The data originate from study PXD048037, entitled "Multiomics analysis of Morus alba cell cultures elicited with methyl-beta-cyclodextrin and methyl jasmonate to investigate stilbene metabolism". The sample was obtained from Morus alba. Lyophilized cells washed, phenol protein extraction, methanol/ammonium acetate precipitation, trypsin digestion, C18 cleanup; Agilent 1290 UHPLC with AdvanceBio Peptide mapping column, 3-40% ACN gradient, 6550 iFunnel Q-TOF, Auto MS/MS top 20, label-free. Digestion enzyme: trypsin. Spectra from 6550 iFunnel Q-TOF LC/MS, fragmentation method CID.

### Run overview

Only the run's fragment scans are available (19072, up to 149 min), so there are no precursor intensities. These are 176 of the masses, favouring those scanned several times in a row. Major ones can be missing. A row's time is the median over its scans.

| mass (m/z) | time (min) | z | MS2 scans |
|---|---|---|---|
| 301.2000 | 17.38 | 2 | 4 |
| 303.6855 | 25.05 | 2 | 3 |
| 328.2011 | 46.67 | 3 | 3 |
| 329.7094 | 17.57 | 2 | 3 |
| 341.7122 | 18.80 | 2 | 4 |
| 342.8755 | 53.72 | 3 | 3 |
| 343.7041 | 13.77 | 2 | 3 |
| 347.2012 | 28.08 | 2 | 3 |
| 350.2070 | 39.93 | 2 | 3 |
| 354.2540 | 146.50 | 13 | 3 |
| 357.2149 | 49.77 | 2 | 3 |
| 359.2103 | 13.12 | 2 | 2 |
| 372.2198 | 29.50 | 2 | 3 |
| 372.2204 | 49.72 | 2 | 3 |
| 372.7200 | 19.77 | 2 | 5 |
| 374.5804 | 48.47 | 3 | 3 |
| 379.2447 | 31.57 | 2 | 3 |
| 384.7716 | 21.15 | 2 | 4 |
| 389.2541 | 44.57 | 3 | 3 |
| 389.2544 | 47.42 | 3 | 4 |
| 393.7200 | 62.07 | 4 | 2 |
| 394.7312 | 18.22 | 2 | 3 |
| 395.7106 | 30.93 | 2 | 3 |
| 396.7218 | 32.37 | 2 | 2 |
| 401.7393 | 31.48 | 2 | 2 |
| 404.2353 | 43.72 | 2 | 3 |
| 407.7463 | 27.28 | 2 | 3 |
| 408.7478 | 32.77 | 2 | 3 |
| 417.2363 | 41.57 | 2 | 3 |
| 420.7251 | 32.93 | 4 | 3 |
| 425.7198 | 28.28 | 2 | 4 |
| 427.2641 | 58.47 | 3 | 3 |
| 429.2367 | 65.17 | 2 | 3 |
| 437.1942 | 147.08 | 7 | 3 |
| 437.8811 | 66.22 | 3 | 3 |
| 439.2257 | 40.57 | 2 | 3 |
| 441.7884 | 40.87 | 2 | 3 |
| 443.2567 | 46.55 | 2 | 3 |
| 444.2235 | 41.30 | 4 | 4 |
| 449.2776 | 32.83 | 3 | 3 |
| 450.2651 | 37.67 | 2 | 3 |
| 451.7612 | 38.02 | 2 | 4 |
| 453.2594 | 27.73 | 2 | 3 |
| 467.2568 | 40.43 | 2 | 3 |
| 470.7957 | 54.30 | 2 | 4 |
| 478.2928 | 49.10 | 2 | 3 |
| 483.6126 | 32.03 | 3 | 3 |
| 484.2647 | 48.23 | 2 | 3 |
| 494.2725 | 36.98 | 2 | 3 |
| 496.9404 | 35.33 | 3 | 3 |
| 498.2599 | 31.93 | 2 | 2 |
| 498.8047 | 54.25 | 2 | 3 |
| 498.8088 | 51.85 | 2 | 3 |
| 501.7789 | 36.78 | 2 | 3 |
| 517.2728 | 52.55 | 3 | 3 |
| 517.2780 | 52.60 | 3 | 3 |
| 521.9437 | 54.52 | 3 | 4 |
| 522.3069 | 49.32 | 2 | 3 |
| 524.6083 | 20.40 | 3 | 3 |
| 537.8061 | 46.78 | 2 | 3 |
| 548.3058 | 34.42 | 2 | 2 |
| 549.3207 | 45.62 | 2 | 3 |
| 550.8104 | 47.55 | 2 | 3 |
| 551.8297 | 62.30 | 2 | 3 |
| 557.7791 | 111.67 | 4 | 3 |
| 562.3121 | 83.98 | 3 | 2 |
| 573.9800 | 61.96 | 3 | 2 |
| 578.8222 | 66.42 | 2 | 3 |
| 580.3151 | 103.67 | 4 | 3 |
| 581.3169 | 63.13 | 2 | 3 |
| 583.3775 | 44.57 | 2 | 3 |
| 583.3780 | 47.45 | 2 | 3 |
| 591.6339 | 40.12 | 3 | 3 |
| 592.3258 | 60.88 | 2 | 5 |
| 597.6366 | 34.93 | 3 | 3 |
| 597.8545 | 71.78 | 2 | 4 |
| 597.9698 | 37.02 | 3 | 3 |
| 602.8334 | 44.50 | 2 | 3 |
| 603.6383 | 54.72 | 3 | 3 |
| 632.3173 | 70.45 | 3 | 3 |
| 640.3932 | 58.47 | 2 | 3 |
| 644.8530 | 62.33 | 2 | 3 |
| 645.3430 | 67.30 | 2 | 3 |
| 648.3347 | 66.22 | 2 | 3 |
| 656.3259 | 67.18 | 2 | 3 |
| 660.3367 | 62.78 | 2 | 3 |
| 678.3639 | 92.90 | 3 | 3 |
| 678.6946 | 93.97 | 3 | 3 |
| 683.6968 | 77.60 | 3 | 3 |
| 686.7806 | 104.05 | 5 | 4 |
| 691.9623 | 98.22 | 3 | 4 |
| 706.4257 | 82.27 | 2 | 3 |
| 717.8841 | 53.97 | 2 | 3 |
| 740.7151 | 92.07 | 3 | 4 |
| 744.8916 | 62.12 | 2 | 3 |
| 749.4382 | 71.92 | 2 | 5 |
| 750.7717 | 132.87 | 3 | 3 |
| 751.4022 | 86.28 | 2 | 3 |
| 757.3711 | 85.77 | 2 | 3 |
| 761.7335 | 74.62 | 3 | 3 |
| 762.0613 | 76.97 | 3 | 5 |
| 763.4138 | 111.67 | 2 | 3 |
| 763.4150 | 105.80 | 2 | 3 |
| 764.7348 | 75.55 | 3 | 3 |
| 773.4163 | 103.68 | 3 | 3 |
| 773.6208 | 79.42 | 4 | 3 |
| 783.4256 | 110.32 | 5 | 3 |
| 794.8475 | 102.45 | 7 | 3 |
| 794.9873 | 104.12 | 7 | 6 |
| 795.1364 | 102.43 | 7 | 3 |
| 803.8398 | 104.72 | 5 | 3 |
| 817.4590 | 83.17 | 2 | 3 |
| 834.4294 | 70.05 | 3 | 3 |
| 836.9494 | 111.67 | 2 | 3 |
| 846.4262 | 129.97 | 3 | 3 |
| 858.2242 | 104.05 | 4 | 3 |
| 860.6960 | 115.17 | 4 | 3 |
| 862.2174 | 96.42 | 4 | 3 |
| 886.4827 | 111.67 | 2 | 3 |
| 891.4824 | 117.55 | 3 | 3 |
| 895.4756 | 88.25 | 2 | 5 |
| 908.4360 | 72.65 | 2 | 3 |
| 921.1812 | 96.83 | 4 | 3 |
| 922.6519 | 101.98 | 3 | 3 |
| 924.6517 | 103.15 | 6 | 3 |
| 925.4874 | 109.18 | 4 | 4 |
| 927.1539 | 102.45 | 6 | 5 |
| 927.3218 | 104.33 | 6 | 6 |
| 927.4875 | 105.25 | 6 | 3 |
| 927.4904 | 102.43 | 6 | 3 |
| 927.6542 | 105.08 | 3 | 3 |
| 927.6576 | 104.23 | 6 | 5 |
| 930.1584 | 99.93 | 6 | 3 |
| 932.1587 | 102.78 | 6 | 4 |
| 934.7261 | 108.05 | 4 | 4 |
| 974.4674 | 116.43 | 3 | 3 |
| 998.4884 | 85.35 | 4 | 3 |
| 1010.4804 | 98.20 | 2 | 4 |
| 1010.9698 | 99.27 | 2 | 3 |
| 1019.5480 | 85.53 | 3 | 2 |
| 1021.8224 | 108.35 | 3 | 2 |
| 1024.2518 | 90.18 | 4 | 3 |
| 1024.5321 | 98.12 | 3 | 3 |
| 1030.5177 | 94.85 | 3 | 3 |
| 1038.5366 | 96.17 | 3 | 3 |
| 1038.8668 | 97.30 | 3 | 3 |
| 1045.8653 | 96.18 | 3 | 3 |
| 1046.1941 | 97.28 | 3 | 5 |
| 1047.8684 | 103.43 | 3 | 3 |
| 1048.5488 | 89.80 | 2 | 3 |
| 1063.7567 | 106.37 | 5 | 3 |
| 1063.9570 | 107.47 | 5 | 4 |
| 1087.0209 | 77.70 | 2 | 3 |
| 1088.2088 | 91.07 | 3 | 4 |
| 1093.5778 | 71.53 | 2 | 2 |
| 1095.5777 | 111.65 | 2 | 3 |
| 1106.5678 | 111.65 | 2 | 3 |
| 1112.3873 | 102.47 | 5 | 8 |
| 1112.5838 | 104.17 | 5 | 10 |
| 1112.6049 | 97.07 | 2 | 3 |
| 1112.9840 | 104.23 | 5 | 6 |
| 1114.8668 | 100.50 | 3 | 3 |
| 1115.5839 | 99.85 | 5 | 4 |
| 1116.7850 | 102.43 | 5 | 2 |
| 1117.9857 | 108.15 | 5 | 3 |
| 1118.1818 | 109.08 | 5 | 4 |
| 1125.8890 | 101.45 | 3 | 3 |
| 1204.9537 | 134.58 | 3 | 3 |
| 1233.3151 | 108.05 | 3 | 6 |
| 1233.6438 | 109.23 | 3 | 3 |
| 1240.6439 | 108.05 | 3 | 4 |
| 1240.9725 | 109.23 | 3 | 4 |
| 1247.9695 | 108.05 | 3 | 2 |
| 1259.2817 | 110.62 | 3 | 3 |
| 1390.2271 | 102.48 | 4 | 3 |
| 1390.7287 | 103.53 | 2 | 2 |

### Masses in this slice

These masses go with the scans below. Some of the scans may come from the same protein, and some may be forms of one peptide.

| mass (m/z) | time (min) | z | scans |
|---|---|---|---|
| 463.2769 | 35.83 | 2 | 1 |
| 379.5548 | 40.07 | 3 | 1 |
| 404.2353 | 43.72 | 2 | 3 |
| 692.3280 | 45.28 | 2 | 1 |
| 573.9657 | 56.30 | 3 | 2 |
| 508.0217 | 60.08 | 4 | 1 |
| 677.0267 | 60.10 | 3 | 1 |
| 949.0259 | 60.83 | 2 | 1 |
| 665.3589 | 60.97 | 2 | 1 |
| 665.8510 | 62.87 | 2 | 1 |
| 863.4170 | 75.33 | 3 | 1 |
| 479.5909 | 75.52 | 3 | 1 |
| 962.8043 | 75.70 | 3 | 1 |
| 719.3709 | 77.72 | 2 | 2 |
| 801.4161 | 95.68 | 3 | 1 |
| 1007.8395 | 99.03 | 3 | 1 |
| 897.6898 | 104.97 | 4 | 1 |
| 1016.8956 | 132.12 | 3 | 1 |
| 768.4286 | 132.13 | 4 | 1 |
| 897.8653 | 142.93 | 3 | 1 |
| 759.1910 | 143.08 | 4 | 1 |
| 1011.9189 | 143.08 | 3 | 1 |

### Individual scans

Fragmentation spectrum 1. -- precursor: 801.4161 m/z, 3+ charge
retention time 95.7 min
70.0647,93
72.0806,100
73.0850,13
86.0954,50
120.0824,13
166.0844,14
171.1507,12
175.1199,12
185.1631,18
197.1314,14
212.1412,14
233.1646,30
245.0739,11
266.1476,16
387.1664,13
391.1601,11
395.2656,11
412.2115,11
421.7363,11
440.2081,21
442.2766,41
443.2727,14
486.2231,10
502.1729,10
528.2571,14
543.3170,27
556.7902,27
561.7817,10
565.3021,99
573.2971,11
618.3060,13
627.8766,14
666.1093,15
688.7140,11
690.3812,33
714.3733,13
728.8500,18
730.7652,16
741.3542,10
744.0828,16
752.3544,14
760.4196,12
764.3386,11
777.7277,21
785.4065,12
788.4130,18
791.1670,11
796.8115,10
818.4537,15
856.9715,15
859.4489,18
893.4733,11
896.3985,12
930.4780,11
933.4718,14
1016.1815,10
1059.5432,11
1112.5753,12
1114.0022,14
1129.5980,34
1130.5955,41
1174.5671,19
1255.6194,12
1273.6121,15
Interpreted peaks: 175.1199 = y1 +R, 442.2766 = y4 +PLG, 543.3170 = y5 +T, 690.3812 = y6 +F, 818.4537 = y7 +Q, 933.4718 = y8 +D, 1129.5980 = y10 +PV, 565.3021 = y10²⁺, 618.3060 = b5, 788.4130 = b7 +GI, 859.4489 = b8 +A, 930.4780 = b9 +A, 1059.5432 = b10 +E, 1174.5671 = b11 +D, 1273.6121 = b12 +V, 1112.5753 = y10-NH3, 556.7902 = y10-NH3²⁺, 1255.6194 = b12-H2O, 233.1646 = a2, 760.4196 = a7, 245.0739 = internal-DE, 391.1601 = internal-DQF, 440.2081 = internal-PVDQ, 70.0647 = imm(P), 72.0806 = imm(V), 86.0954 = imm(L/I), 120.0824 = imm(F), 73.0850 = imm(V)+i, 1130.5955 = y10+i
Candidate peptides:
1. LFDELGIAAEDVPVDQFTPLGR - 0.99
Source protein: isopentenyl-diphosphate Delta-isomerase (IDI, A0A0M4LB00, Morus alba)

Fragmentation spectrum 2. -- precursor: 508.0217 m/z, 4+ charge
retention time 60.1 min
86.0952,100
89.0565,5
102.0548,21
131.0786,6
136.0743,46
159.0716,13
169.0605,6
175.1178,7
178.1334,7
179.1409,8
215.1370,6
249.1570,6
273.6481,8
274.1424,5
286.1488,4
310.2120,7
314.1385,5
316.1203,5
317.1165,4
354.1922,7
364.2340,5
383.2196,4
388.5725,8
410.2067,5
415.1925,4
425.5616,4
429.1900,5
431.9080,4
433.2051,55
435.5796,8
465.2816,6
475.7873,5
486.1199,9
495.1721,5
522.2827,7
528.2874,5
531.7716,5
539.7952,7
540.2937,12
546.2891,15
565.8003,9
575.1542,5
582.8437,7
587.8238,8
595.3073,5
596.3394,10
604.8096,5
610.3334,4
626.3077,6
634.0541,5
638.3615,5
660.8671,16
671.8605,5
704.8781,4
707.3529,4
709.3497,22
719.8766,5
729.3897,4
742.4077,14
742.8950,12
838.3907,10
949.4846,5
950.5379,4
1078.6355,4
Interpreted peaks: 175.1178 = y1 +R, 433.2051 = y3 +EE, 546.2891 = y4 +L, 273.6481 = y4²⁺, 709.3497 = y5 +Y, 838.3907 = y6 +E, 215.1370 = b2 +IT, 465.2816 = b4 +LH, 950.5379 = b8, 539.7952 = b9²⁺ +Q, 596.3394 = b10²⁺ +L, 660.8671 = b11²⁺ +E, 742.4077 = b12²⁺ +Y, 286.1488 = y2-H2O, 415.1925 = y3-H2O, 528.2874 = y4-H2O, 949.4846 = y15-H2O²⁺, 310.2120 = b3-H2O, 587.8238 = b10-NH3²⁺, 364.2340 = internal-LHL, 86.0952 = imm(L/I), 102.0548 = imm(E), 136.0743 = imm(Y)
Candidate peptides:
1. ITLHLKEDQLEYLEER - 0.99
Source protein: Heat shock cognate protein 80 (L484_020213, W9RXY8, Morus notabilis)

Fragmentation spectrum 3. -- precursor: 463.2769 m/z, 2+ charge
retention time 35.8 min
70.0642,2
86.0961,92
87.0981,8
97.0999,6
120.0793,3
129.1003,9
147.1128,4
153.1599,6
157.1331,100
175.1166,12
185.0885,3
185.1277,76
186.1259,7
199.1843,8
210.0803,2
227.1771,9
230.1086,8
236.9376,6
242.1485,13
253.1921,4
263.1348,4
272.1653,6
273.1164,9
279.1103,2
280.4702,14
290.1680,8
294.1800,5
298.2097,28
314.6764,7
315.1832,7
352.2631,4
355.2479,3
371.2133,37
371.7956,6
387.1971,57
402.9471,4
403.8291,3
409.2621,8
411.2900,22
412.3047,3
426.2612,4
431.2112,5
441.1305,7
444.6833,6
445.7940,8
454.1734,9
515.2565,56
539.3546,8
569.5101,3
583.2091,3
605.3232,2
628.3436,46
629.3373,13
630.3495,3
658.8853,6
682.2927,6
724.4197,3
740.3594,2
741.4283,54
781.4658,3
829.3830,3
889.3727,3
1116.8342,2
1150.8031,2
Interpreted peaks: 175.1166 = y1 +R, 387.1971 = y3 +PD, 515.2565 = y4 +Q, 628.3436 = y5 +L, 314.6764 = y5²⁺, 741.4283 = y6 +I, 371.2133 = y6²⁺, 185.1277 = b2 +AI, 298.2097 = b3 +I, 411.2900 = b4 +L, 539.3546 = b5 +Q, 273.1164 = y2-NH3, 157.1331 = a2, 242.1485 = internal-LQ, 70.0642 = imm(P), 86.0961 = imm(L/I), 87.0981 = imm(L/I)+i
Candidate peptides:
1. AIILQPDR - 0.99
Source protein: pyruvate decarboxylase (L484_012030, W9QRW2, Morus notabilis)

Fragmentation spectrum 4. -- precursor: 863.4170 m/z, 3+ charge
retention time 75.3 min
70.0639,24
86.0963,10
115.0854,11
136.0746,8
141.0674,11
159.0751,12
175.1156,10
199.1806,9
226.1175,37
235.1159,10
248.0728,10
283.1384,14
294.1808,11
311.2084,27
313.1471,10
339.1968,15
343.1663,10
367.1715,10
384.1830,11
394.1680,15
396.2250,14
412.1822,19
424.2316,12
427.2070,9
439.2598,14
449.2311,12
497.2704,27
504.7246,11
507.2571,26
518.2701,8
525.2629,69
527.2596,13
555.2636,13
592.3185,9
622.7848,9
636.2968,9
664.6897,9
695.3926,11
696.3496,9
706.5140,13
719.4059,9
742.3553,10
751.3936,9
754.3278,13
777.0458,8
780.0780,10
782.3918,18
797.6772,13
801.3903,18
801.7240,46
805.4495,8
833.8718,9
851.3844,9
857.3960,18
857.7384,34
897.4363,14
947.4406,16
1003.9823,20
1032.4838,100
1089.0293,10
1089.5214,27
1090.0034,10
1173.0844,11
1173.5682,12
Interpreted peaks: 175.1156 = y1 +R, 427.2070 = y3 +HD, 555.2636 = y4 +Q, 897.4363 = y7 +GVW, 754.3278 = y12²⁺, 947.4406 = y16²⁺, 1003.9823 = y17²⁺ +I, 1032.4838 = y18²⁺ +G, 1089.0293 = y19²⁺ +I, 1173.0844 = y21²⁺ +PA, 801.3903 = y22³⁺ +G, 412.1822 = b5, 525.2629 = b6 +I, 394.1680 = b5-H2O, 507.2571 = b6-H2O, 159.0751 = a2, 497.2704 = a6, 857.3960 = parent-H2O³⁺, 857.7384 = parent-NH3³⁺, 226.1175 = internal-GPA, 248.0728 = internal-SC(+57.02), 70.0639 = imm(P), 86.0963 = imm(L/I), 136.0746 = imm(Y), 801.7240 = y22³⁺+i
Candidate peptides:
1. GEGPAIGIDLGTTYSC(+57.02)VGVWQHDR - 0.90
Source protein: Heat shock 70 kDa protein 4 (L484_026318, W9R8D4, Morus notabilis)

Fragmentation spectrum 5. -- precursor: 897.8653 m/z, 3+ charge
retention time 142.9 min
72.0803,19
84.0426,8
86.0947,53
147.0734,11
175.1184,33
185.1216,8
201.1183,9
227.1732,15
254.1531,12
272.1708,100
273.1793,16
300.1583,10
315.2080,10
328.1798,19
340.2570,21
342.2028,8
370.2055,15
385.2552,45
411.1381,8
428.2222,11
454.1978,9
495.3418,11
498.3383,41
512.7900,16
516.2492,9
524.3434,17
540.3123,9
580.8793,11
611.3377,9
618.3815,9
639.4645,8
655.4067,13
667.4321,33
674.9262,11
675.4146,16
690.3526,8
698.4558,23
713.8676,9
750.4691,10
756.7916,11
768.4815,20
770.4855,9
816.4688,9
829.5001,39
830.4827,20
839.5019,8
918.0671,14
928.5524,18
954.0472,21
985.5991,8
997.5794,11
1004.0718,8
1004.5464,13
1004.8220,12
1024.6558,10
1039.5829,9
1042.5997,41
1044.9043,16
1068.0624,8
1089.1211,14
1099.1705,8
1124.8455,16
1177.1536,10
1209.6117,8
Interpreted peaks: 175.1184 = y1 +R, 272.1708 = y2 +P, 385.2552 = y3 +I, 498.3383 = y4 +L, 698.4558 = y6 +TV, 829.5001 = y7 +M, 928.5524 = y8 +V, 985.5991 = y9 +G, 1042.5997 = y10 +G, 227.1732 = b2 +LL, 340.2570 = b3 +L, 667.4321 = b6 +LDV, 768.4815 = b7 +T, 954.0472 = y19-NH3²⁺, 1004.0718 = y20-H2O²⁺, 1004.5464 = y20-NH3²⁺, 750.4691 = b7-H2O, 342.2028 = internal-LLD, 72.0803 = imm(V), 86.0947 = imm(L/I)
Candidate peptides:
1. LLLLDVTPLSLGIETAGGVMTVLIPR - 0.50
2. LLLLDVTPLSLGLETAGGVMTVLIPR - 0.50
These differ only by I and L, which have the same mass.
Source protein: Heat shock 70 kDa protein 4 (L484_026318, W9R8D4, Morus notabilis)

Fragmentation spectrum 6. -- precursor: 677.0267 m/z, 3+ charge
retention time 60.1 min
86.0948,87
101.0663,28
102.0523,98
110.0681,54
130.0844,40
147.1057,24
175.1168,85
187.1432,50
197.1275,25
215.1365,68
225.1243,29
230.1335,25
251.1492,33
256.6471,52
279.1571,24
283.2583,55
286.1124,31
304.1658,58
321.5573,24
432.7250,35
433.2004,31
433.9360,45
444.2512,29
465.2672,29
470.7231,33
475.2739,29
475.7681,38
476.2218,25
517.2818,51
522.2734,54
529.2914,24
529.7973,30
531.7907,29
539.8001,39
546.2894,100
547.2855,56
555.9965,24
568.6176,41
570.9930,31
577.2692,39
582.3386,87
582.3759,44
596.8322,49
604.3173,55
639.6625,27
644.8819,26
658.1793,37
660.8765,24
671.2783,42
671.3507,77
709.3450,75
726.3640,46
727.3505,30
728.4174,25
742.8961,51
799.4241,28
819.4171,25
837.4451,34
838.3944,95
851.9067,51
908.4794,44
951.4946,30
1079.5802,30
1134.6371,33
Same neutral mass as scan 2, at another charge and at about the same time. Shared peaks include that scan's b2, b9²⁺, y1, y3, y4, y5 and y6.
Interpreted peaks: 175.1168 = y1 +R, 304.1658 = y2 +E, 433.2004 = y3 +E, 546.2894 = y4 +L, 709.3450 = y5 +Y, 838.3944 = y6 +E, 951.4946 = y7 +L, 726.3640 = y11²⁺, 215.1365 = b2 +IT, 475.7681 = b8²⁺, 539.8001 = b9²⁺ +Q, 197.1275 = b2-H2O, 187.1432 = a2, 671.3507 = parent-NH3³⁺, 86.0948 = imm(L/I)
Candidate peptides:
1. ITLHLKEDQLEYLEER - 0.99
Source protein: Heat shock cognate protein 80 (L484_020213, W9RXY8, Morus notabilis)

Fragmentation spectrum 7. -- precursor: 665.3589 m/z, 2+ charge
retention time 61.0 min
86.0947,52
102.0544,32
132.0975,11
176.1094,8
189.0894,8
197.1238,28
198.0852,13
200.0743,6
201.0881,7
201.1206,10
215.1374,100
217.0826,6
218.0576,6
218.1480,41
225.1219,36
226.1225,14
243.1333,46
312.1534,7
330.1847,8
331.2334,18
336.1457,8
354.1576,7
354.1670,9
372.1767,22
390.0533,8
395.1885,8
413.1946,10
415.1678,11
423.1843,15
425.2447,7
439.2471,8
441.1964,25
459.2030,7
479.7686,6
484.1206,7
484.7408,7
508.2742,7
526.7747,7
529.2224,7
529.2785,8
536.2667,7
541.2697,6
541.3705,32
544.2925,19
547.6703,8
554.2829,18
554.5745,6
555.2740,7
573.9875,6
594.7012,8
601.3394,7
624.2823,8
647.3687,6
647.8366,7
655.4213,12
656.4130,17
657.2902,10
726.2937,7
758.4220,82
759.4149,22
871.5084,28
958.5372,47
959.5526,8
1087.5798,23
Interpreted peaks: 218.1480 = y2 +AK, 331.2334 = y3 +I, 541.3705 = y5 +PI, 758.4220 = y7 +CN, 871.5084 = y8 +I, 958.5372 = y9 +S, 479.7686 = y9²⁺, 1087.5798 = y10 +E, 544.2925 = y10²⁺, 243.1333 = b2 +EL, 372.1767 = b3 +E, 459.2030 = b4 +S, 201.1206 = y2-NH3, 225.1219 = b2-H2O, 354.1670 = b3-H2O, 441.1964 = b4-H2O, 554.2829 = b5-H2O, 657.2902 = b6-H2O, 102.0544 = a1, 215.1374 = a2, 217.0826 = internal-ES, 218.0576 = internal-CN, 86.0947 = imm(L/I)
Candidate peptides:
1. ELESICNPIIAK - 0.99
Source protein: a variant or close relative of Heat shock 70 kDa protein 4 (L484_026318, W9R8D4, Morus notabilis)

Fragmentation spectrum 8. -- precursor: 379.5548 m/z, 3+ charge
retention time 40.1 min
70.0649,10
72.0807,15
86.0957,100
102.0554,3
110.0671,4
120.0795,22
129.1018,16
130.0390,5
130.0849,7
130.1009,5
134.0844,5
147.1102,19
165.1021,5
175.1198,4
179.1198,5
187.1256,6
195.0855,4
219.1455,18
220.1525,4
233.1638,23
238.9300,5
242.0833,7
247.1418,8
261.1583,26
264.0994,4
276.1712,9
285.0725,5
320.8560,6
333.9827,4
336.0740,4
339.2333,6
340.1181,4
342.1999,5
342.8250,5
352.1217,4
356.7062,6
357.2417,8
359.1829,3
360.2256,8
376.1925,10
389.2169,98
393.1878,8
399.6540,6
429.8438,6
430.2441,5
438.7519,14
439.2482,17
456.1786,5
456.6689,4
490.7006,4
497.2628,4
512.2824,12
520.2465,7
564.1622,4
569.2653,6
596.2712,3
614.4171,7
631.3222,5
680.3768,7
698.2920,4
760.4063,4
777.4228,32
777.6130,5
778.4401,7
Interpreted peaks: 147.1102 = y1 +K, 276.1712 = y5²⁺, 680.3768 = y6 +E, 777.4228 = y7 +P, 389.2169 = y7²⁺, 438.7519 = y8²⁺ +V, 512.2824 = y9²⁺ +F, 261.1583 = b2 +IF, 360.2256 = b3 +V, 129.1018 = y1-H2O, 130.0849 = y1-NH3, 760.4063 = y7-NH3, 430.2441 = y8-NH3²⁺, 233.1638 = a2, 195.0855 = internal-GH, 247.1418 = internal-FV, 631.3222 = internal-PEGHPL, 70.0649 = imm(P), 72.0807 = imm(V), 86.0957 = imm(L/I), 102.0554 = imm(E), 120.0795 = imm(F)
Candidate peptides:
1. IFVPEGHPLK - 0.99
Source protein: pyruvate decarboxylase (L484_012030, W9QRW2, Morus notabilis)

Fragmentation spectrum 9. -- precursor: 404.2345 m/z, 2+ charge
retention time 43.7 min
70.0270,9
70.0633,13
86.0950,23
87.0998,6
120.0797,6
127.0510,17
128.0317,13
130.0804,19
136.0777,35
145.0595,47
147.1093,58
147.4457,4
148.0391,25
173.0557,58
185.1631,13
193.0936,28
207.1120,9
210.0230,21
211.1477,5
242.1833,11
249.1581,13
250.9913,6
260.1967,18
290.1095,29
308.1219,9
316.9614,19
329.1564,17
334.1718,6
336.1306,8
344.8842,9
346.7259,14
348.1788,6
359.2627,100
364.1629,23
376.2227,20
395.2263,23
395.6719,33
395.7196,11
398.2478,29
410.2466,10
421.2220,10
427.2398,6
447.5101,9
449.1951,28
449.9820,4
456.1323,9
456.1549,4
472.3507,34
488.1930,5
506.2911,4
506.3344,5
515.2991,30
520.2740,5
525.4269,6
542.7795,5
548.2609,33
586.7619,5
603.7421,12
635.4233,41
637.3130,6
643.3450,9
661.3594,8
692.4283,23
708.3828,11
Interpreted peaks: 260.1967 = y2 +IK, 359.2627 = y3 +V, 472.3507 = y4 +I, 635.4233 = y5 +Y, 692.4283 = y6 +G, 346.7259 = y6²⁺, 173.0557 = b2 +N(+0.98)G, 449.1951 = b4 +YI, 548.2609 = b5 +V, 661.3594 = b6 +I, 643.3450 = b6-H2O, 145.0595 = a2, 308.1219 = a3, 520.2740 = a5, 395.2263 = parent-H2O²⁺, 395.7196 = parent-NH3²⁺, 376.2227 = internal-YIV, 86.0950 = imm(L/I), 136.0777 = imm(Y)
Candidate peptides:
1. N(+0.98)GYIVIK - 0.98
Source protein: Eukaryotic translation initiation factor 5A (L484_015229, W9S2P4, Morus notabilis)

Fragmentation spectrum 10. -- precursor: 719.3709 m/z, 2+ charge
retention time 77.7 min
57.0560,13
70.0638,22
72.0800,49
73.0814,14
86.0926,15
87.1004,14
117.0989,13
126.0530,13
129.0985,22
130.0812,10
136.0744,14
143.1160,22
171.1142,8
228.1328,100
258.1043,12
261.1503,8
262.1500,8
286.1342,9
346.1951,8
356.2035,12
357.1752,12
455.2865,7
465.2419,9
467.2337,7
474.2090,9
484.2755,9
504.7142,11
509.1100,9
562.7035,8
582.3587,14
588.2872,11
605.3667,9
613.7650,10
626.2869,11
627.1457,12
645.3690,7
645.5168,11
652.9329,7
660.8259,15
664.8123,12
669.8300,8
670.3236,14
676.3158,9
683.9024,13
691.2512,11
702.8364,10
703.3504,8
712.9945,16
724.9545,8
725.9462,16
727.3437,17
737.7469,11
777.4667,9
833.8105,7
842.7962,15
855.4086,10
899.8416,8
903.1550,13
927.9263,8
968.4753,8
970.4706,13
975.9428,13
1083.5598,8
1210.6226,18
Interpreted peaks: 465.2419 = y4, 727.3437 = y6 +DF, 855.4086 = y7 +Q, 968.4753 = y8 +L, 1210.6226 = y10 +Q(+0.98)L, 669.8300 = y11²⁺ +Q, 228.1328 = b2 +VQ, 357.1752 = b3 +Q(+0.98), 660.8259 = y11-H2O²⁺, 484.2755 = internal-QQ(+0.98)LL, 72.0800 = imm(V)
Candidate peptides:
1. VQQ(+0.98)LLQDFFNGK - 0.99
Source protein: Heat shock 70 kDa protein 4 (L484_026318, W9R8D4, Morus notabilis)

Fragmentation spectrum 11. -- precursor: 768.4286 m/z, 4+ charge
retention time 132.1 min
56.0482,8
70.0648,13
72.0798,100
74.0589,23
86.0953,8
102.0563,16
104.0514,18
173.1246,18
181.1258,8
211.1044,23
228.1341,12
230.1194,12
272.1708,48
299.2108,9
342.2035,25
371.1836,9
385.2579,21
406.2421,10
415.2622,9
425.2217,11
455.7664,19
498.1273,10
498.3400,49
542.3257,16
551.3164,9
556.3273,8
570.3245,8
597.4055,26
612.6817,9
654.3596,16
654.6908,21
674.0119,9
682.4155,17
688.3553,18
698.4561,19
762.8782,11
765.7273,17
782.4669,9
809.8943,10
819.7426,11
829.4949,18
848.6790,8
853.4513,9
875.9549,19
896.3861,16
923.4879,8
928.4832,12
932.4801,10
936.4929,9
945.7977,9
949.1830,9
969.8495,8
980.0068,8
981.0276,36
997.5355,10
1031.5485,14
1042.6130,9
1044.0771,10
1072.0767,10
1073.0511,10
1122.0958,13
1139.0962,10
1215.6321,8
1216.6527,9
Interpreted peaks: 272.1708 = y2 +PR, 385.2579 = y3 +I, 498.3400 = y4 +L, 597.4055 = y5 +V, 299.2108 = y5²⁺, 698.4561 = y6 +T, 829.4949 = y7 +M, 1042.6130 = y10 +GGV, 875.9549 = y17²⁺, 981.0276 = y19²⁺ +PL, 1031.5485 = y20²⁺ +T, 228.1341 = b2 +VQ, 682.4155 = b6, 406.2421 = y7-H2O²⁺, 923.4879 = y18-H2O²⁺, 1072.0767 = y21-H2O²⁺, 211.1044 = b2-NH3, 551.3164 = b5-H2O, 342.2035 = internal-DLL, 70.0648 = imm(P), 72.0798 = imm(V), 74.0589 = imm(T), 86.0953 = imm(L/I), 104.0514 = imm(M)
Candidate peptides:
1. VQDLLLLDVTPLSQGLETAGGVMTVLIPR + a sodium ion in place of a proton (+21.982 Da) (site open) - 0.40
Source protein: a variant or close relative of Heat shock 70 kDa protein 4 (L484_026318, W9R8D4, Morus notabilis), if the peptide is right

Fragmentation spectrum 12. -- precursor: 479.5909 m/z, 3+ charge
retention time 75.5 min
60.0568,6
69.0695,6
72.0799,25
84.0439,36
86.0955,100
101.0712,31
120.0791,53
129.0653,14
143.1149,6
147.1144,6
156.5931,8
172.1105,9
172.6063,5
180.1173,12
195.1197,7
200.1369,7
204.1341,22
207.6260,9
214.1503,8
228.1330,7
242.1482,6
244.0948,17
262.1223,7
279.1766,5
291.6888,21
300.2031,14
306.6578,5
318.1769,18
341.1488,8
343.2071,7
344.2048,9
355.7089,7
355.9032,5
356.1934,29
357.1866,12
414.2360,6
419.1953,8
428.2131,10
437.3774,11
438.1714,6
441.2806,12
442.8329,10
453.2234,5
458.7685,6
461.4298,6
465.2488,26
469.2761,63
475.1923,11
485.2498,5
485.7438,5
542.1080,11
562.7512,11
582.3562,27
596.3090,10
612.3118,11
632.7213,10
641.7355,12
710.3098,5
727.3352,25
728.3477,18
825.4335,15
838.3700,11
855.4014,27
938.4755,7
Compared with scan 10, this peptide measures about 0.98 Da lighter. Shared peaks include scan 10's b2, y4, y6 and y7. Moved by the same mass: scan 10's b3 to 356.1934.
Interpreted peaks: 147.1144 = y1 +K, 204.1341 = y2 +G, 318.1769 = y3 +N, 465.2488 = y4 +F, 612.3118 = y5 +F, 306.6578 = y5²⁺, 727.3352 = y6 +D, 855.4014 = y7 +Q, 228.1330 = b2 +VQ, 356.1934 = b3 +Q, 469.2761 = b4 +L, 582.3562 = b5 +L, 825.4335 = b7 +QD, 710.3098 = y6-NH3, 838.3700 = y7-NH3, 419.1953 = y7-H2O²⁺, 596.3090 = y10-H2O²⁺, 200.1369 = a2, 441.2806 = a4, 242.1482 = internal-QL, 72.0799 = imm(V), 84.0439 = imm(Q-NH3), 86.0955 = imm(L/I), 101.0712 = imm(Q), 120.0791 = imm(F)
Candidate peptides:
1. VQQLLQDFFNGK - 0.99
Source protein: Heat shock 70 kDa protein 4 (L484_026318, W9R8D4, Morus notabilis)

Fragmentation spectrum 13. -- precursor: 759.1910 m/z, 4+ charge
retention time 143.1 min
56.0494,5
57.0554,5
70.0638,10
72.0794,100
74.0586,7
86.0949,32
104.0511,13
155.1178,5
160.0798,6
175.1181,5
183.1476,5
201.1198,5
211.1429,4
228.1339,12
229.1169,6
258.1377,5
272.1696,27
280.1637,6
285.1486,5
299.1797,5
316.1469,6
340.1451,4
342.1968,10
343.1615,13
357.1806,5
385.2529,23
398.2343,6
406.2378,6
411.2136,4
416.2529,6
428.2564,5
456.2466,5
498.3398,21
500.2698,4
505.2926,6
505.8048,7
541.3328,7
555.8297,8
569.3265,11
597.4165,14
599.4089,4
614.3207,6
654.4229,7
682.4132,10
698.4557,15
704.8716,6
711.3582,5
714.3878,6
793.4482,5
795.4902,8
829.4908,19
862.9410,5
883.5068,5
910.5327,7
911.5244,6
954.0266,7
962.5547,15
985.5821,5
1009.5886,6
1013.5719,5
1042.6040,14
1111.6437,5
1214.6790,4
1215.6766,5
Interpreted peaks: 175.1181 = y1 +R, 272.1696 = y2 +P, 385.2529 = y3 +I, 498.3398 = y4 +L, 597.4165 = y5 +V, 698.4557 = y6 +T, 829.4908 = y7 +M, 985.5821 = y9 +GV, 1042.6040 = y10 +G, 1214.6790 = y12 +TA, 962.5547 = y19²⁺, 228.1339 = b2 +VQ, 343.1615 = b3 +D, 456.2466 = b4 +L, 569.3265 = b5 +L, 682.4132 = b6 +L, 795.4902 = b7 +L, 910.5327 = b8 +D, 1009.5886 = b9 +V, 911.5244 = y8-NH3, 954.0266 = y19-NH3²⁺, 541.3328 = a5, 183.1476 = internal-PL-CO, 211.1429 = internal-PL, 229.1169 = internal-DL, 316.1469 = internal-DVT, 70.0638 = imm(P), 72.0794 = imm(V), 74.0586 = imm(T), 86.0949 = imm(L/I), 104.0511 = imm(M), 1215.6766 = y12+i
Candidate peptides:
1. VQDLLLLDVTPLSLGIETAGGVMTVLIPR - 0.50
2. VQDLLLLDVTPLSLGLETAGGVMTVLIPR - 0.50
These differ only by I and L, which have the same mass.
Source protein: Heat shock 70 kDa protein 4 (L484_026318, W9R8D4, Morus notabilis)

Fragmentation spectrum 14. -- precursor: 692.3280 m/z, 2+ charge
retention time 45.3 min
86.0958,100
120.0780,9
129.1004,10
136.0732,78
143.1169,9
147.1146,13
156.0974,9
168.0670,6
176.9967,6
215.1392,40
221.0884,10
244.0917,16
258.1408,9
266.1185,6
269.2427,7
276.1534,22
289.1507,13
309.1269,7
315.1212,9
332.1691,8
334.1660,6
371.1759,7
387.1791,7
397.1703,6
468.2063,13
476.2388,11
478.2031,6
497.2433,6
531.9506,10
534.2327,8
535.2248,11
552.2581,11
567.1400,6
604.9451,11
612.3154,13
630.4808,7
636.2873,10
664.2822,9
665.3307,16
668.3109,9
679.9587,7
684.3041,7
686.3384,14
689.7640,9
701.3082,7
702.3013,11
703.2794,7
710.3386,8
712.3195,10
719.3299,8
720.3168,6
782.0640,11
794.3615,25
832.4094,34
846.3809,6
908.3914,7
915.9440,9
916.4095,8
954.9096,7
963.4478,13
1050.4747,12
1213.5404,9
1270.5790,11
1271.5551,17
Interpreted peaks: 147.1146 = y1 +K, 276.1534 = y2 +E, 476.2388 = y4 +AE, 719.3299 = y6 +QD, 832.4094 = y7 +I, 963.4478 = y8 +M, 1050.4747 = y9 +S, 1213.5404 = y10 +Y, 1270.5790 = y11 +G, 552.2581 = b5, 665.3307 = b6 +I, 258.1408 = y2-H2O, 701.3082 = y6-H2O, 702.3013 = y6-NH3, 534.2327 = b5-H2O, 143.1169 = a2, 244.0917 = internal-QD, 86.0958 = imm(L/I), 136.0732 = imm(Y)
Candidate peptides:
1. IGYSMIQDAEEK - 0.99
Source protein: Cysteine synthase (L484_006184, W9QVD8, Morus notabilis)

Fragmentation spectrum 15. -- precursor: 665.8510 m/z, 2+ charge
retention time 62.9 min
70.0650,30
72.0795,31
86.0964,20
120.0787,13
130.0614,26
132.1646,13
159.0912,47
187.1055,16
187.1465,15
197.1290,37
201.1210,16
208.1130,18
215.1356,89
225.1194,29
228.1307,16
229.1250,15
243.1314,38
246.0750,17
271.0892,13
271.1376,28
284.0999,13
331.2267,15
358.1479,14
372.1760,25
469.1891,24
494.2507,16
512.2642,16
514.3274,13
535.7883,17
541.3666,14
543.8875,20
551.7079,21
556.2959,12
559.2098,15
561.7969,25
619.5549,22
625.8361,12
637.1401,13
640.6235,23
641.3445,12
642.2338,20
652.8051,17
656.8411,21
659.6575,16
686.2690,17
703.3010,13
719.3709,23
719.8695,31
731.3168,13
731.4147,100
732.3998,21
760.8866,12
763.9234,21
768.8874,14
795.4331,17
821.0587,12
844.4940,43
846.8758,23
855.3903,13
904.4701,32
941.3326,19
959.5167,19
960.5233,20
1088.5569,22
Interpreted peaks: 541.3666 = y5, 731.4147 = y7 +CS, 844.4940 = y8 +I, 959.5167 = y9 +D, 1088.5569 = y10 +E, 243.1314 = b2 +EL, 372.1760 = b3 +E, 703.3010 = b6 +DIC, 201.1210 = y2-NH3, 535.7883 = y10-H2O²⁺, 225.1194 = b2-H2O, 469.1891 = b4-H2O, 215.1356 = a2, 656.8411 = parent-H2O²⁺, 70.0650 = imm(P), 86.0964 = imm(L/I), 960.5233 = y9+i
Candidate peptides:
1. ELEDICSPIIAK - 0.99
Source protein: a variant or close relative of Heat shock 70 kDa protein 4 (L484_026318, W9R8D4, Morus notabilis)

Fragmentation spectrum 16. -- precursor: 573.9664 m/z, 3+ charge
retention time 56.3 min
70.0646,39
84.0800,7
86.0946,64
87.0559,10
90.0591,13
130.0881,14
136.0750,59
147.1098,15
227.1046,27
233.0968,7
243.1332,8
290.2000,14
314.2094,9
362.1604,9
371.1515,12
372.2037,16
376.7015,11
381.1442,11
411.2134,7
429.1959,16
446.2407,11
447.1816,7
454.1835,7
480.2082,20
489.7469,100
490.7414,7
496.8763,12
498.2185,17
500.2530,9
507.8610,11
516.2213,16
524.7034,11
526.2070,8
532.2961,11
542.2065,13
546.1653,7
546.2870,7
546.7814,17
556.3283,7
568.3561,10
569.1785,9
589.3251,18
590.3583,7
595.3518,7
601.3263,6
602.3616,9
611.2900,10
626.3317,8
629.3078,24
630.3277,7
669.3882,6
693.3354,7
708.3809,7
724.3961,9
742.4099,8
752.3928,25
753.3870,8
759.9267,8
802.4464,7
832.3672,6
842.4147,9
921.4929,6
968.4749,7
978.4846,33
Interpreted peaks: 147.1098 = y1 +K, 532.2961 = y5, 589.3251 = y6 +G, 752.3928 = y7 +Y, 376.7015 = y7²⁺, 978.4846 = y9 +PE, 489.7469 = y9²⁺, 546.2870 = y10²⁺ +L, 516.2213 = b5, 629.3078 = b6 +L, 742.4099 = b7 +L, 968.4749 = b9 +PE, 130.0881 = y1-NH3, 498.2185 = b5-H2O, 611.2900 = b6-H2O, 724.3961 = b7-H2O, 447.1816 = internal-PEYG, 70.0646 = imm(P), 84.0800 = imm(K-NH3), 86.0946 = imm(L/I), 136.0750 = imm(Y)
Candidate peptides:
1. EGETVLLPEYGGTQVK - 0.90
Source protein: Protein groES (L484_010016, W9QG08, Morus notabilis)

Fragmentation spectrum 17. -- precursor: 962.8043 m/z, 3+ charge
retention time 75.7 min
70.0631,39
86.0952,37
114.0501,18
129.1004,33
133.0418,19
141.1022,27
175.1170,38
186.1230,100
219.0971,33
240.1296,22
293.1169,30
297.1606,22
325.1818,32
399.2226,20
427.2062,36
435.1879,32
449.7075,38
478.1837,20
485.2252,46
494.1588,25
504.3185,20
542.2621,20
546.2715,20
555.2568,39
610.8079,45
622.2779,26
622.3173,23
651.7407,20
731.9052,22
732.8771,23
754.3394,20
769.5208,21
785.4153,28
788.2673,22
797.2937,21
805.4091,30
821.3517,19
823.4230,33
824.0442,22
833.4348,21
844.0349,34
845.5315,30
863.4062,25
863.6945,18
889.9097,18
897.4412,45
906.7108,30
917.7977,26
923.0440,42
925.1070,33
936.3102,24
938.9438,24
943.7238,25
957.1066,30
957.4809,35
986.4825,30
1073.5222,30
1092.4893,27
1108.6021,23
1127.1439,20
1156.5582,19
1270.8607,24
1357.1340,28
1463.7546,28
Against scan 4, this peptide measures about 298.16 Da heavier. Recurring here: that scan's y1, y3, y4, y7 and y12²⁺. Moved by the same mass: that scan's b6 to 823.4230 (b9 here).
Interpreted peaks: 175.1170 = y1 +R, 427.2062 = y3 +HD, 555.2568 = y4 +Q, 897.4412 = y7 +GVW, 622.2779 = y10²⁺ +SC(+57.02)V, 754.3394 = y12²⁺ +TY, 889.9097 = y15²⁺ +LGT, 925.1070 = y26³⁺, 485.2252 = b5, 542.2621 = b6 +G, 823.4230 = b9 +PAI, 1073.5222 = b22²⁺, 805.4091 = b9-H2O, 863.4062 = b10-NH3, 546.2715 = b12-NH3²⁺, 1463.7546 = b16-NH3, 986.4825 = b20-H2O²⁺, 957.1066 = parent-NH3³⁺, 399.2226 = internal-IGID, 70.0631 = imm(P), 86.0952 = imm(L/I), 133.0418 = imm(C(cam))
Candidate peptides:
1. (+42.01)-AGKGEGPAIGIDLGTTYSC(+57.02)VGVWQHDR - 0.90
Source protein: Heat shock 70 kDa protein 4 (L484_026318, W9R8D4, Morus notabilis)

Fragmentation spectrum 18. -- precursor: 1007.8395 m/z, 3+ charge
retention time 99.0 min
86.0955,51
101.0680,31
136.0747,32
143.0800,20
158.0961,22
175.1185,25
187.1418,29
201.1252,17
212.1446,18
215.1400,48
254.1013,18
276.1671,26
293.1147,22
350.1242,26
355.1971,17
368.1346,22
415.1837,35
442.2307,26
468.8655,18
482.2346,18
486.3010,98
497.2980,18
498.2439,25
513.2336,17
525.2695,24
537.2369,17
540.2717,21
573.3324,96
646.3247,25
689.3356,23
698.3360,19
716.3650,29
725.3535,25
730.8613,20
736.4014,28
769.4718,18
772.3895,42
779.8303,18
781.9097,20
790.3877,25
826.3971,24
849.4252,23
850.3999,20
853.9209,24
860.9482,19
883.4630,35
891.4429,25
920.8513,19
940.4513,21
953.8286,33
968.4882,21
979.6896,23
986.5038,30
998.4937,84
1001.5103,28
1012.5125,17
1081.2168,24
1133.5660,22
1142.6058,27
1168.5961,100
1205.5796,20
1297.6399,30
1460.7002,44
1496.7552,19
Interpreted peaks: 175.1185 = y1 +R, 276.1671 = y2 +T, 486.3010 = y4 +PI, 573.3324 = y5 +S, 736.4014 = y6 +Y, 883.4630 = y7 +F, 442.2307 = y7²⁺, 998.4937 = y8 +D, 1168.5961 = y10 +GI, 1297.6399 = y11 +E, 1460.7002 = y12 +Y, 730.8613 = y12²⁺, 215.1400 = b2 +TL, 689.3356 = b7, 790.3877 = b8 +T, 891.4429 = b9 +T, 1133.5660 = b11 +IE, 772.3895 = b8-H2O, 986.5038 = b10-H2O, 187.1418 = a2, 293.1147 = internal-YE, 415.1837 = internal-EGID, 86.0955 = imm(L/I), 136.0747 = imm(Y)
Candidate peptides:
1. TLSSTAQTTIEIDSLYEGIDFYSPITR - 0.99
Source protein: Heat shock 70 kDa protein 4 (L484_026318, W9R8D4, Morus notabilis)

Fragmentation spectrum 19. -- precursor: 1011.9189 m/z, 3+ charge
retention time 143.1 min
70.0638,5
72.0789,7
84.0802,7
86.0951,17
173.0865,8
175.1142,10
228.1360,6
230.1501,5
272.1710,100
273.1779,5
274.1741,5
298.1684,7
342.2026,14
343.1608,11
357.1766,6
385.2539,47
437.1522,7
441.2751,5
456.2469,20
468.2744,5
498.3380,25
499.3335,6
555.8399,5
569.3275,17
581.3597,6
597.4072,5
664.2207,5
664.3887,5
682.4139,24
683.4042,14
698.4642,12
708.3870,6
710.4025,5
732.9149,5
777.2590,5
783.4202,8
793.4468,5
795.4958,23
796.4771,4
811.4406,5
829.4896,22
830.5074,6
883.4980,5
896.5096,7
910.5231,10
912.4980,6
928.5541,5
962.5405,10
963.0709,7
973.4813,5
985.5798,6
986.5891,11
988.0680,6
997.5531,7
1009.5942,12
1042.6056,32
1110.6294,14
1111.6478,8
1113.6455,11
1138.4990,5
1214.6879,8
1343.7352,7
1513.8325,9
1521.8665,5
Interpreted peaks: 272.1710 = y2 +PR, 385.2539 = y3 +I, 498.3380 = y4 +L, 597.4072 = y5 +V, 698.4642 = y6 +T, 829.4896 = y7 +M, 928.5541 = y8 +V, 985.5798 = y9 +G, 1042.6056 = y10 +G, 1113.6455 = y11 +A, 1214.6879 = y12 +T, 1343.7352 = y13 +E, 1513.8325 = y15 +GI, 962.5405 = y19²⁺, 228.1360 = b2 +VQ, 343.1608 = b3 +D, 456.2469 = b4 +L, 569.3275 = b5 +L, 682.4139 = b6 +L, 795.4958 = b7 +L, 910.5231 = b8 +D, 1009.5942 = b9 +V, 1110.6294 = b10 +T, 342.2026 = internal-DLL, 357.1766 = internal-QDL, 70.0638 = imm(P), 72.0789 = imm(V), 86.0951 = imm(L/I)
Candidate peptides:
1. VQDLLLLDVTPLSLGIETAGGVMTVLIPR - 0.50
2. VQDLLLLDVTPLSLGLETAGGVMTVLIPR - 0.50
These differ only by I and L, which have the same mass.
Source protein: Heat shock 70 kDa protein 4 (L484_026318, W9R8D4, Morus notabilis)

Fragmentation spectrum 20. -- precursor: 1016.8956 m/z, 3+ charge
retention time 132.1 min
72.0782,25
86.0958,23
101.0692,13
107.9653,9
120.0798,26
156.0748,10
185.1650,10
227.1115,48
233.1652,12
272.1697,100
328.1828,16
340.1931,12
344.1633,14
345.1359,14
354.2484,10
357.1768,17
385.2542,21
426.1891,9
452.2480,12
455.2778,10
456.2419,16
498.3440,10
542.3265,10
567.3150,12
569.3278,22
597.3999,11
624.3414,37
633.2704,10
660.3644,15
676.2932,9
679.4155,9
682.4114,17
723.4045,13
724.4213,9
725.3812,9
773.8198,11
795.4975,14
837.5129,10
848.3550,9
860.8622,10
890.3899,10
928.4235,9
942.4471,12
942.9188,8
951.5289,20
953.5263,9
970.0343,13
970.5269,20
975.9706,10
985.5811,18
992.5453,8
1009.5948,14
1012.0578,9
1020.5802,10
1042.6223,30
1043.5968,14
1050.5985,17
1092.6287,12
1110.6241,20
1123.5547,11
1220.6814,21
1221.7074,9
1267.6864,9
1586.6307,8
Interpreted peaks: 272.1697 = y2 +PR, 385.2542 = y3 +I, 498.3440 = y4 +L, 597.3999 = y5 +V, 985.5811 = y9, 1042.6223 = y10 +G, 970.0343 = y19²⁺, 1020.5802 = y20²⁺ +T, 456.2419 = b4, 569.3278 = b5 +L, 682.4114 = b6 +L, 795.4975 = b7 +L, 1009.5948 = b9 +DV, 1110.6241 = b10 +T, 1012.0578 = y20-NH3²⁺, 1092.6287 = b10-H2O, 328.1828 = internal-LDV, 357.1768 = internal-QDL, 72.0782 = imm(V), 86.0958 = imm(L/I), 101.0692 = imm(Q)
Candidate peptides:
1. VQDLLLLDVTPLSQGLETAGGVMTVLIPR - 0.90
Source protein: a variant or close relative of Heat shock 70 kDa protein 4 (L484_026318, W9R8D4, Morus notabilis)

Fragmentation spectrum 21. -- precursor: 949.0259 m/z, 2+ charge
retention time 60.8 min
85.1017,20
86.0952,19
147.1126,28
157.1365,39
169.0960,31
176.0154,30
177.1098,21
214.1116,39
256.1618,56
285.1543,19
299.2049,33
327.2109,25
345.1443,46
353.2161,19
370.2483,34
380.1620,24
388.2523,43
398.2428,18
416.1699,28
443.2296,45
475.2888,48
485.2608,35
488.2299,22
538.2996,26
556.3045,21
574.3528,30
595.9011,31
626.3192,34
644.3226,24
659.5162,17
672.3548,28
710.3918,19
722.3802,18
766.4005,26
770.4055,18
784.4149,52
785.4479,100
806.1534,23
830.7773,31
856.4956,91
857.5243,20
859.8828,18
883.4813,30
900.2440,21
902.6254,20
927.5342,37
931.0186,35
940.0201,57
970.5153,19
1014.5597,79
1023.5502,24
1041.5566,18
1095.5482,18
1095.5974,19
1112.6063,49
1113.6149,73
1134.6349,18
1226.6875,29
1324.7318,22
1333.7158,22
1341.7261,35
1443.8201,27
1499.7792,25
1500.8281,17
Interpreted peaks: 147.1126 = y1 +K, 388.2523 = y3 +LQ, 475.2888 = y4 +S, 574.3528 = y5 +V, 785.4479 = y7 +PN, 856.4956 = y8 +A, 927.5342 = y9 +A, 1014.5597 = y10 +S, 1113.6149 = y11 +V, 1226.6875 = y12 +I, 1341.7261 = y13 +D, 1499.7792 = y15 +GT, 256.1618 = b3 +AAI, 398.2428 = b5 +AA, 556.3045 = b7 +GT, 784.4149 = b9 +DI, 883.4813 = b10 +V, 970.5153 = b11 +S, 1041.5566 = b12 +A, 1112.6063 = b13 +A, 1095.5974 = y11-H2O, 1324.7318 = y13-NH3, 538.2996 = b7-H2O, 766.4005 = b9-H2O, 1023.5502 = b12-H2O, 940.0201 = parent-H2O²⁺, 169.0960 = internal-AP, 86.0952 = imm(L/I)
Candidate peptides:
1. AAIAAGTDIVSAAPNVSLQK - 0.99
Source protein: Glutaredoxin-dependent peroxiredoxin (L484_007342, W9QVC2, Morus notabilis)

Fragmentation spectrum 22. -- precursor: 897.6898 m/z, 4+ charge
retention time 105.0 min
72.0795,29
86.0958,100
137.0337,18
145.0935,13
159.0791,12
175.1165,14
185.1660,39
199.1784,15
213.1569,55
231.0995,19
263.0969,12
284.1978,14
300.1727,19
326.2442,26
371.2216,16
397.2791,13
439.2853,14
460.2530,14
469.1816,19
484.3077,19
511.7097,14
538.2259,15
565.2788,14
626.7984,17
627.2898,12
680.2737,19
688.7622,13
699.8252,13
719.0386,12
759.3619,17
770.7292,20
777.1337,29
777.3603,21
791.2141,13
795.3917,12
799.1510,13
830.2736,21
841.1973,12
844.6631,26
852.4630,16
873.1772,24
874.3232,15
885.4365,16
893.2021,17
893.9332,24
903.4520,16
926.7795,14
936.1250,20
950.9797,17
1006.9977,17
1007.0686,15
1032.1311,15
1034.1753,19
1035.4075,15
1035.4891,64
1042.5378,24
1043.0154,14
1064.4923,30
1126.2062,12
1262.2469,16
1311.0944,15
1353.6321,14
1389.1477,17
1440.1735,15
Interpreted peaks: 175.1165 = y1 +R, 893.9332 = y15²⁺, 1006.9977 = y17²⁺ +IL, 1042.5378 = y18²⁺ +A, 719.0386 = y19³⁺ +A, 1353.6321 = y24²⁺, 1389.1477 = y25²⁺ +A, 1035.4891 = y28³⁺ +PET, 1064.4923 = y29³⁺ +S, 213.1569 = b2 +LV, 326.2442 = b3 +L, 397.2791 = b4 +A, 484.3077 = b5 +S, 185.1660 = a2, 893.2021 = parent-H2O⁴⁺, 284.1978 = internal-VLA, 72.0795 = imm(V), 86.0958 = imm(L/I)
Candidate peptides:
1. LVLASPETASDADYAAILGVIGHEYFHNWTGNR - 0.90
Source protein: Aminopeptidase N (L484_024255, W9QHB9, Morus notabilis)

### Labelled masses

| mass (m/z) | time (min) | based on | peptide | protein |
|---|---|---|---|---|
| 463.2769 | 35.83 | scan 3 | AIILQPDR | pyruvate decarboxylase (W9QRW2) |
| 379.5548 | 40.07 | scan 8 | IFVPEGHPLK | pyruvate decarboxylase (W9QRW2) |
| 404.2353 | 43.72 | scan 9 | N(+0.98)GYIVIK | Eukaryotic translation initiation factor 5A (W9S2P4) |
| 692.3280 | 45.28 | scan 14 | IGYSMIQDAEEK | Cysteine synthase (W9QVD8) |
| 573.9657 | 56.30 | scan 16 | EGETVLLPEYGGTQVK | Protein groES (W9QG08) |
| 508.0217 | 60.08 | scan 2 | ITLHLKEDQLEYLEER | Heat shock cognate protein 80 (W9RXY8) |
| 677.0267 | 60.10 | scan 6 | ITLHLKEDQLEYLEER | Heat shock cognate protein 80 (W9RXY8) |
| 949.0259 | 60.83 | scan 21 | AAIAAGTDIVSAAPNVSLQK | Glutaredoxin-dependent peroxiredoxin (W9QVC2) |
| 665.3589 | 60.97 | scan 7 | ELESICNPIIAK | a variant or close relative of Heat shock 70 kDa protein 4 (W9R8D4) |
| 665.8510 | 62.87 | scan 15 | ELEDICSPIIAK | a variant or close relative of Heat shock 70 kDa protein 4 (W9R8D4) |
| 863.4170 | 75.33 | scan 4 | GEGPAIGIDLGTTYSC(+57.02)VGVWQHDR | Heat shock 70 kDa protein 4 (W9R8D4) |
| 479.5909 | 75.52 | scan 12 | VQQLLQDFFNGK | Heat shock 70 kDa protein 4 (W9R8D4) |
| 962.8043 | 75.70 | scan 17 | (+42.01)-AGKGEGPAIGIDLGTTYSC(+57.02)VGVWQHDR | Heat shock 70 kDa protein 4 (W9R8D4) |
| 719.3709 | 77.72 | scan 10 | VQQ(+0.98)LLQDFFNGK | Heat shock 70 kDa protein 4 (W9R8D4) |
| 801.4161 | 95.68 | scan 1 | LFDELGIAAEDVPVDQFTPLGR | IDI |
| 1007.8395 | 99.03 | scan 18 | TLSSTAQTTIEIDSLYEGIDFYSPITR | Heat shock 70 kDa protein 4 (W9R8D4) |
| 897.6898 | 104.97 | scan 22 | LVLASPETASDADYAAILGVIGHEYFHNWTGNR | Aminopeptidase N (W9QHB9) |
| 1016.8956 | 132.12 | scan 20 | VQDLLLLDVTPLSQGLETAGGVMTVLIPR | a variant or close relative of Heat shock 70 kDa protein 4 (W9R8D4) |
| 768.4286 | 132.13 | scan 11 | VQDLLLLDVTPLSQGLETAGGVMTVLIPR + a sodium ion in place of a proton (+21.982 Da) (site open) (only a guess) | a variant or close relative of Heat shock 70 kDa protein 4 (W9R8D4), if the peptide is right |
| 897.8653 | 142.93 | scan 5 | LLLLDVTPLSLGIETAGGVMTVLIPR (I or L uncertain) | Heat shock 70 kDa protein 4 (W9R8D4) |
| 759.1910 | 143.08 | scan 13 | VQDLLLLDVTPLSLGIETAGGVMTVLIPR (I or L uncertain) | Heat shock 70 kDa protein 4 (W9R8D4) |
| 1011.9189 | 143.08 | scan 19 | VQDLLLLDVTPLSLGIETAGGVMTVLIPR (I or L uncertain) | Heat shock 70 kDa protein 4 (W9R8D4) |

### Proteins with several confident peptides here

- Scans 3 and 8: 2 peptides of pyruvate decarboxylase (L484_012030, W9QRW2, Morus notabilis). These scans cover residues 347-354 and 392-401 of its 606 residues.
- Scans 4, 5, 7, 10, 12, 13, 15, 17, 18, 19 and 20: 9 peptides of Heat shock 70 kDa protein 4 (L484_026318, W9R8D4, Morus notabilis) or of its close relatives. Scan 11 may belong here too.